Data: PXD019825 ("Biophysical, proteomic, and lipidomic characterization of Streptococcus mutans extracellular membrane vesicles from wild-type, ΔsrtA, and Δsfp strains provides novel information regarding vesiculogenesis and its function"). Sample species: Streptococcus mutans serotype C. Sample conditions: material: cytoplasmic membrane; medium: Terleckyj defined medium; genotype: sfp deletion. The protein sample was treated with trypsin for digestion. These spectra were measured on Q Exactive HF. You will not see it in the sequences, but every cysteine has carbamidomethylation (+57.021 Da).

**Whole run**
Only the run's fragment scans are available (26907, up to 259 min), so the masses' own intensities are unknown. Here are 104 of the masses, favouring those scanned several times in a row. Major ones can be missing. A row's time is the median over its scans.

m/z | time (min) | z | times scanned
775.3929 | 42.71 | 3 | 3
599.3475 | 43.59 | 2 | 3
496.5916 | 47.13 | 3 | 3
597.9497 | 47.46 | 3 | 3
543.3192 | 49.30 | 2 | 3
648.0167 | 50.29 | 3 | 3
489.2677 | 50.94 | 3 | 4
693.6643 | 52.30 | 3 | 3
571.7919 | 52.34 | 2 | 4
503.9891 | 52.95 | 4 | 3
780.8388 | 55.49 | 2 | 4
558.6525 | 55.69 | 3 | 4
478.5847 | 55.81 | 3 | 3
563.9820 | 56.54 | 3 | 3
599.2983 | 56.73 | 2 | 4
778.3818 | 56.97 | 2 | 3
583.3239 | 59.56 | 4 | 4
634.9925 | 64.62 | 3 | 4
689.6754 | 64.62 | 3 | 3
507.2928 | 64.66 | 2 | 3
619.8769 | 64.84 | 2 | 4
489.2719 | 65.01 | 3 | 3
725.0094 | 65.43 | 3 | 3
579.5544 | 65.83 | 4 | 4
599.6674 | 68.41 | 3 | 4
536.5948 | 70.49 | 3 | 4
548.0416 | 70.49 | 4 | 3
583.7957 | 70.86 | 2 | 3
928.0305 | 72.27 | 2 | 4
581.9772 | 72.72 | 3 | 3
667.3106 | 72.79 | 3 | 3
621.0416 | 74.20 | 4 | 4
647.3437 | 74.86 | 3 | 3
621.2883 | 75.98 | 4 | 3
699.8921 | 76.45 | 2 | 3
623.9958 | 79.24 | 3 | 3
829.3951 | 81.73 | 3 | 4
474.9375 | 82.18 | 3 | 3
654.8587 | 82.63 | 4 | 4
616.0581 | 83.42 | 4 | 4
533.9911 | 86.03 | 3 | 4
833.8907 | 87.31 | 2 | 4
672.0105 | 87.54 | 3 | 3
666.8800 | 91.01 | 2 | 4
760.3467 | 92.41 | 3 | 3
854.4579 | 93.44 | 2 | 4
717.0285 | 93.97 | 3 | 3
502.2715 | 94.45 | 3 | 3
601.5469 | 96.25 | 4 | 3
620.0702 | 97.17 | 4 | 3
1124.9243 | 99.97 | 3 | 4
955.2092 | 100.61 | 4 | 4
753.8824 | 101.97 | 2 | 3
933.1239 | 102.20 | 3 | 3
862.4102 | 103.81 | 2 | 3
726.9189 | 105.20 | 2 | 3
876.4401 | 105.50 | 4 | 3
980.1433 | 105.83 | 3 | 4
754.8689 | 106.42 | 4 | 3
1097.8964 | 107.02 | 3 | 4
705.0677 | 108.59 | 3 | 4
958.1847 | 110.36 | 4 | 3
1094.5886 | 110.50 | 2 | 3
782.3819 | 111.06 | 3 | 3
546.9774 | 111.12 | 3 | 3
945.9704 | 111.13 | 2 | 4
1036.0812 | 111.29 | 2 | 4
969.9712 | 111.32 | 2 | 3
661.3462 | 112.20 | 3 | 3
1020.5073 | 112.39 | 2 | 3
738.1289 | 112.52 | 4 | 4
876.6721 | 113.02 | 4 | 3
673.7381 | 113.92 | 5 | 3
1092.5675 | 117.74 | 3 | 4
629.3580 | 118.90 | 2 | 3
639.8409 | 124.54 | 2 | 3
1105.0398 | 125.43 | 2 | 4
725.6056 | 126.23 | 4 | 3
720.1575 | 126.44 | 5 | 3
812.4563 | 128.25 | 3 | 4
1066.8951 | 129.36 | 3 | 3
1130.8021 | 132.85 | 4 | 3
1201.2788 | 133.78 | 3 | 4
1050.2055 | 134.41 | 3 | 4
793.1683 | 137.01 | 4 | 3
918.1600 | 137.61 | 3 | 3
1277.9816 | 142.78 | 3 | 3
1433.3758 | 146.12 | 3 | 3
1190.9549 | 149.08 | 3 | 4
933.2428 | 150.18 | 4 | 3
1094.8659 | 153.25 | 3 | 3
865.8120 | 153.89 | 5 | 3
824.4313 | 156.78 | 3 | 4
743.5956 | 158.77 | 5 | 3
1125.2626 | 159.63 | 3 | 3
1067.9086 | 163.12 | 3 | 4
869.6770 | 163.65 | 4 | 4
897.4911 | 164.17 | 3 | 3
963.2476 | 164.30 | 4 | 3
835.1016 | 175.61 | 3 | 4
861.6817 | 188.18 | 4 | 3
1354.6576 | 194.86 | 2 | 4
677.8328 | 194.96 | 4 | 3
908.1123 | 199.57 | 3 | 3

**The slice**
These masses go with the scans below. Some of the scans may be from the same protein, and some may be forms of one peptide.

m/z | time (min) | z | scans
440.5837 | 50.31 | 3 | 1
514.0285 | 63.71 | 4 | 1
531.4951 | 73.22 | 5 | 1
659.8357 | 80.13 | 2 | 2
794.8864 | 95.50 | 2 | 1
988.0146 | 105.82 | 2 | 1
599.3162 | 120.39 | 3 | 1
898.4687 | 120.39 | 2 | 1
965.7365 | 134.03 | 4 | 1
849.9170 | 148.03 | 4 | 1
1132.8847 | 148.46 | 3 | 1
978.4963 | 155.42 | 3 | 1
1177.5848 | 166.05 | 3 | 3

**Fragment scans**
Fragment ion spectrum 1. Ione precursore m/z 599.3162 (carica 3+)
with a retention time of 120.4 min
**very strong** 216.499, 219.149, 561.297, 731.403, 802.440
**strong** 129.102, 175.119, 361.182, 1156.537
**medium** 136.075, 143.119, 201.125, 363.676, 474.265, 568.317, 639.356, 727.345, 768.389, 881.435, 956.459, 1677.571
Rank 1: FVEFFGPGLAGLSLADR (prob. 99%)
Interpreted peaks: 175.119 y1, 201.125 int(LS), 219.149 a2, 361.182 y3, 474.265 y4, 561.297 y5, 727.345 b6, 731.403 y7, 802.440 y8

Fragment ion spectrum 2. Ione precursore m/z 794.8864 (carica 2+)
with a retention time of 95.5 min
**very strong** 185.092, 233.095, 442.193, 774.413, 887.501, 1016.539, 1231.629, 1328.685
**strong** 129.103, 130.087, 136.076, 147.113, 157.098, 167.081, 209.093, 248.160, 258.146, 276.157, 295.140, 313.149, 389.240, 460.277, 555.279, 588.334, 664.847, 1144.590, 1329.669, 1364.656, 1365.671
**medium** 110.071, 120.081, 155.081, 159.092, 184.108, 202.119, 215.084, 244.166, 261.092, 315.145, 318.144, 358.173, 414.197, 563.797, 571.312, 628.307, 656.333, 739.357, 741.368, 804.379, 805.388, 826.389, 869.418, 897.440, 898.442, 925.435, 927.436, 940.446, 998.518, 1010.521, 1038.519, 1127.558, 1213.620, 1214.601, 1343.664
Rank 1: EMPSQEIWQALEK (prob. 99%)
Interpreted peaks: 129.103 y1-H2O, 130.087 y1-NH3, 147.113 y1, 157.098 int(PS-CO), 159.092 immonium W, 167.081 int(PS-H2O), 185.092 int(PS), 233.095 a2, 258.146 y2-H2O, 261.092 b2, 276.157 y2, 295.140 int(PSQ-H2O), 313.149 int(PSQ), 315.145 int(WQ), 389.240 y3, 442.193 int(PSQE), 460.277 y4, 555.279 int(PSQEI), 563.797 y9-H2O++, 571.312 y5-NH3, 588.334 y5, 656.333 y11-NH3++, 664.847 y11++, 774.413 y6, 887.501 y7, 998.518 y8-H2O, 1016.539 y8, 1127.558 y9-NH3, 1144.590 y9, 1213.620 y10-H2O, 1214.601 y10-NH3, 1231.629 y10, 1328.685 y11

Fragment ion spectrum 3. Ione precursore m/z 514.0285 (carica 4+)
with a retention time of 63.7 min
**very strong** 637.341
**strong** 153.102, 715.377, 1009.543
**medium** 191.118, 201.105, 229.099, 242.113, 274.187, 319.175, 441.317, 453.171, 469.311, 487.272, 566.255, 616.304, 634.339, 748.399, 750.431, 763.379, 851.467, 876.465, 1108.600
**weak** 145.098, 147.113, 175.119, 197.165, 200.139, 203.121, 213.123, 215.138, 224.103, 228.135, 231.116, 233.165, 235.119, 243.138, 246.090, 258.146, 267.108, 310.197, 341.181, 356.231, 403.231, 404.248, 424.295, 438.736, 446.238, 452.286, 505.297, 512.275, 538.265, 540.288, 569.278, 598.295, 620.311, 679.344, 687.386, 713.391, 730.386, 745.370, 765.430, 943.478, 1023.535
Rank 1: KINIFNQTAFLEETKEK (prob. 99%)
Interpreted peaks: 147.113 y1, 258.146 y2-H2O, 356.231 b3, 404.248 y3, 438.736 y7++, 441.317 a4, 452.286 b4-NH3, 469.311 b4, 505.297 y4, 512.275 y8++, 634.339 y5, 637.341 b11-NH3++, 713.391 b6-NH3, 745.370 y6-H2O, 763.379 y6, 876.465 y7, 1023.535 y8
Looks chimeric with: KNMIEVPMVGTTIPHEVR, charge 4, m/z 513.53; its peaks: 175.119 y1, 274.187 y2, 403.231 y3, 487.272 b4, 540.288 y4, 715.377 b6, 851.467 y7, 943.478 b8, 1009.543 y9

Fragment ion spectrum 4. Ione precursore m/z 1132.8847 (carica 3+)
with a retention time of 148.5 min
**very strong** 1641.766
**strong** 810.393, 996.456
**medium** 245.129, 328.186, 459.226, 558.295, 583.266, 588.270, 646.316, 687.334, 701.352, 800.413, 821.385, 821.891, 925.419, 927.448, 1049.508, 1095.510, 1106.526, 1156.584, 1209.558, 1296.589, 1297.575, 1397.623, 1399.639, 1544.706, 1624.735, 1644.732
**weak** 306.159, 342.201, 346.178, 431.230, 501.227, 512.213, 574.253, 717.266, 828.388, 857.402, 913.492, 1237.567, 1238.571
Rank 1: IVDMVELLNEVDTQGVPFTSNVADNINYMR (prob. 99%)
Interpreted peaks: 245.129 int(PF), 306.159 y2, 328.186 b3, 342.201 int(VEL), 346.178 int(PFT), 431.230 a4, 459.226 b4, 558.295 b5, 583.266 y4, 646.316 int(PFTSNV), 687.334 b6, 800.413 b7, 810.393 y6, 821.385 y14++, 821.891 y14++ M+1, 913.492 b8, 925.419 y7, 996.456 y8, 1095.510 y9, 1156.584 b10, 1209.558 y10, 1296.589 y11, 1397.623 y12, 1544.706 y13, 1624.735 y14-NH3, 1641.766 y14

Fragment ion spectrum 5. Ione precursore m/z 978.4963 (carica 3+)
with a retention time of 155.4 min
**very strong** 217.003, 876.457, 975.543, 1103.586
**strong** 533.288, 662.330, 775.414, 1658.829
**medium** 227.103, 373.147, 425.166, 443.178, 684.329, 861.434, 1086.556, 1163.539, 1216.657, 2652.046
Rank 1: TGVNGVYVAWDIPESELQVTLENIMR (prob. 90%)
Interpreted peaks: 227.103 int(PE), 373.147 int(AWD), 443.178 int(PESE), 533.288 y4, 662.330 y5, 775.414 y6, 861.434 b9, 876.457 y7, 975.543 y8, 1086.556 y9-NH3, 1103.586 y9, 1216.657 y10, 1658.829 y14

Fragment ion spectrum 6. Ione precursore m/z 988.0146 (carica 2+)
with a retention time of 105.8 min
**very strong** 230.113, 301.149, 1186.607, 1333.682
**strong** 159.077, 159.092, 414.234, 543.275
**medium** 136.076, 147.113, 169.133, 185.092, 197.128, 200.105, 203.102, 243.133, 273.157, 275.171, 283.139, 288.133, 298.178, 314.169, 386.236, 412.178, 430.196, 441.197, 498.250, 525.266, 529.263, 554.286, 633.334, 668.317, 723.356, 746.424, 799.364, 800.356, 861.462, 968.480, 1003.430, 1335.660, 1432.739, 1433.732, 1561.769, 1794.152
Rank 1: TGAAIEVFPVEDLNMIQK (prob. 99%)
Interpreted peaks: 147.113 y1, 159.077 b2, 169.133 int(PV-CO), 197.128 int(PV), 230.113 b3, 243.133 int(IE), 273.157 a4, 275.171 y2, 283.139 b4-H2O, 301.149 b4, 314.169 int(AIE), 386.236 a5, 414.234 b5, 441.197 int(PVED), 525.266 b6-H2O, 543.275 b6, 633.334 y5, 746.424 y6, 861.462 y7, 1186.607 y10, 1333.682 y11, 1432.739 y12, 1433.732 y12 M+1, 1561.769 y13

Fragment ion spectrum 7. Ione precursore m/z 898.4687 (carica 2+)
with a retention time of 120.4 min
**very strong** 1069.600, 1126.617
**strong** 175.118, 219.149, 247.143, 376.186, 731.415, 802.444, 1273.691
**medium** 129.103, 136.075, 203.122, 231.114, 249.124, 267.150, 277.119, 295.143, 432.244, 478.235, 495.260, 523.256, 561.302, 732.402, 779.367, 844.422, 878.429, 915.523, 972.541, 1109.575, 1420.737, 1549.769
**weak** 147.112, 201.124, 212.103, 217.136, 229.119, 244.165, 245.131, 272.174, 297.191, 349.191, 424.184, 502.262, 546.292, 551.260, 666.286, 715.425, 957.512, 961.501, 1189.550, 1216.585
Same neutral mass as scan 1, in a different charge state and at about the same time. Shared peaks include scan 1's y1, y5, y7 and y8.
Rank 1: FVEFFGPGLAGLSLADR (prob. 99%)
Interpreted peaks: 175.118 y1, 201.124 int(LS), 212.103 int(GPG), 219.149 a2, 229.119 int(VE), 247.143 b2, 249.124 int(EF-CO), 267.150 int(FF-CO), 277.119 int(EF), 295.143 int(FF), 376.186 b3, 424.184 int(EFF), 495.260 a4, 523.256 b4, 561.302 y5, 731.415 y7, 802.444 y8, 915.523 y9, 972.541 y10, 1069.600 y11, 1109.575 y12-NH3, 1126.617 y12, 1273.691 y13, 1420.737 y14

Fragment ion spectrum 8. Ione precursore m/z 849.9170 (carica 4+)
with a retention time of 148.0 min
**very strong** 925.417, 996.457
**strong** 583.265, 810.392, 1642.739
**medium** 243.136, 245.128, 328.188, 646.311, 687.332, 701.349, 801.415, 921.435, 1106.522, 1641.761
Same neutral mass as scan 4, at another charge and at about the same time. Recurring here: that scan's b3, b6, y4, y6, y7, y8 and y14.
Rank 1: IVDMVELLNEVDTQGVPFTSNVADNINYMR (prob. 60%); else other (prob. 40%)
Interpreted peaks: 243.136 int(EL), 245.128 int(PF), 328.188 b3, 583.265 y4, 687.332 b6, 810.392 y6, 925.417 y7, 996.457 y8, 1641.761 y14

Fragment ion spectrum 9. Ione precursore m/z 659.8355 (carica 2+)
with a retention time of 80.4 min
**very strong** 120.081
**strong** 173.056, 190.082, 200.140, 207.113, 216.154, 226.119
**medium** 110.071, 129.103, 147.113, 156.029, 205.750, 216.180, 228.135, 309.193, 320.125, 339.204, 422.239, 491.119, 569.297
Rank 1: none found

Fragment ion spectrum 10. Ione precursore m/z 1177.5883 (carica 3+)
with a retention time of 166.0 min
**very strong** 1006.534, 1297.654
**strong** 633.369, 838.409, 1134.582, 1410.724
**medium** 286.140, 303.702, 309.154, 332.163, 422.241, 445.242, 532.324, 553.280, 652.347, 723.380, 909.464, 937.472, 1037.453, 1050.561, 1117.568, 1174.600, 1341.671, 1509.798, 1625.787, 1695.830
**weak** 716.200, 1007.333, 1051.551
Rank 1: SMIINDSFEFPPNLMVADVIYQPFETPFLR (prob. 90%)
Interpreted peaks: 286.140 int(VAD), 309.154 int(PPN), 332.163 b3, 445.242 b4, 532.324 y4, 553.280 int(PPNLM), 633.369 y5, 652.347 int(PPNLMV), 909.464 y7, 1006.534 y8, 1037.453 b9, 1117.568 y9-NH3, 1134.582 y9, 1297.654 y10, 1410.724 y11, 1509.798 y12

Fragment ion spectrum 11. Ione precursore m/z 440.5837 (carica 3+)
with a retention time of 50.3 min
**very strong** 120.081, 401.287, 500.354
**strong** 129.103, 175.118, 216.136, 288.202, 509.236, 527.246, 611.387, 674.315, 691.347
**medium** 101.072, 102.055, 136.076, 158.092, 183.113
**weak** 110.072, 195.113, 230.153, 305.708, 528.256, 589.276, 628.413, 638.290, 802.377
Rank 1: EGTKEFQVLLR (prob. 99%)
Interpreted peaks: 101.072 immonium Q, 102.055 a1, 120.081 immonium F, 158.092 y1-NH3, 175.118 y1, 288.202 y2, 401.287 y3, 500.354 y4, 527.246 b5-H2O, 611.387 y5-NH3, 628.413 y5, 674.315 b6-H2O, 802.377 b7-H2O

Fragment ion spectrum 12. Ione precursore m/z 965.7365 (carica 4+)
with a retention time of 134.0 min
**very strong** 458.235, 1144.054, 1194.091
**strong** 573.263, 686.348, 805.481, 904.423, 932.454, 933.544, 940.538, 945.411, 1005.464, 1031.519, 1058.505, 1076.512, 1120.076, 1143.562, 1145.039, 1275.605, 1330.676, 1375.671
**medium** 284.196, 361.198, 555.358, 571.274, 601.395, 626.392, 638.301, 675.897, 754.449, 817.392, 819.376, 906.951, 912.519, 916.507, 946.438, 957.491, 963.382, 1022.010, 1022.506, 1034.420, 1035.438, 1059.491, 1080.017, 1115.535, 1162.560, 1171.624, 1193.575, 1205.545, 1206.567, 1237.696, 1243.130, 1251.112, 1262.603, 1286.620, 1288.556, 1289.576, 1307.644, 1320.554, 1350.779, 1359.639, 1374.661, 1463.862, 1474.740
Rank 1: no peptide assigned

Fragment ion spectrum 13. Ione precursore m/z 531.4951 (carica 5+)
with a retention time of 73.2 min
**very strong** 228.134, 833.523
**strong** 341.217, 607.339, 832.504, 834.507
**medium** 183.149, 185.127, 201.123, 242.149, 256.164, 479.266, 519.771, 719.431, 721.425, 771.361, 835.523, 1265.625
Rank 1: LAAVVATPIKHSISPFIHNYAFEK (prob. 60%); else other (prob. 40%)
Interpreted peaks: 185.127 b2, 256.164 b3, 771.361 y6, 1265.625 y10

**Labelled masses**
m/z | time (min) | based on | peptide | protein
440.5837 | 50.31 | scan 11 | EGTKEFQVLLR | acn
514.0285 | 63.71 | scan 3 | KINIFNQTAFLEETKEK | aroE
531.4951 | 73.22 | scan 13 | LAAVVATPIKHSISPFIHNYAFEK (uncertain) | aroE, if the peptide is right
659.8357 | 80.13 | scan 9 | unassigned | -
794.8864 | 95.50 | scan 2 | EMPSQEIWQALEK | aroE
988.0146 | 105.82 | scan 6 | TGAAIEVFPVEDLNMIQK | aroE
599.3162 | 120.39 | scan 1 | FVEFFGPGLAGLSLADR | acn
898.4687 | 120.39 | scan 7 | FVEFFGPGLAGLSLADR | acn
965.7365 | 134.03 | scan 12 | unassigned | -
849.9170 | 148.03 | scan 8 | IVDMVELLNEVDTQGVPFTSNVADNINYMR (uncertain) | gatC, if the peptide is right
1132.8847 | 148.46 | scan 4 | IVDMVELLNEVDTQGVPFTSNVADNINYMR | gatC
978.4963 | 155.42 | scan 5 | TGVNGVYVAWDIPESELQVTLENIMR | a variant or close relative of aroE
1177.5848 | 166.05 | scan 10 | SMIINDSFEFPPNLMVADVIYQPFETPFLR | aroE

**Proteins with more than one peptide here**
- Scans 1, 7 and 11: 2 peptides of Aconitate hydratase A (acn, Q59938). These scans cover residues 275-291 and 851-861 of its 888 residues.
- Scans 2, 3, 5, 6 and 10: 5 peptides of Shikimate dehydrogenase (NADP(+)) (aroE, Q8DUW3) or of its close relatives. Scan 13 may belong here too.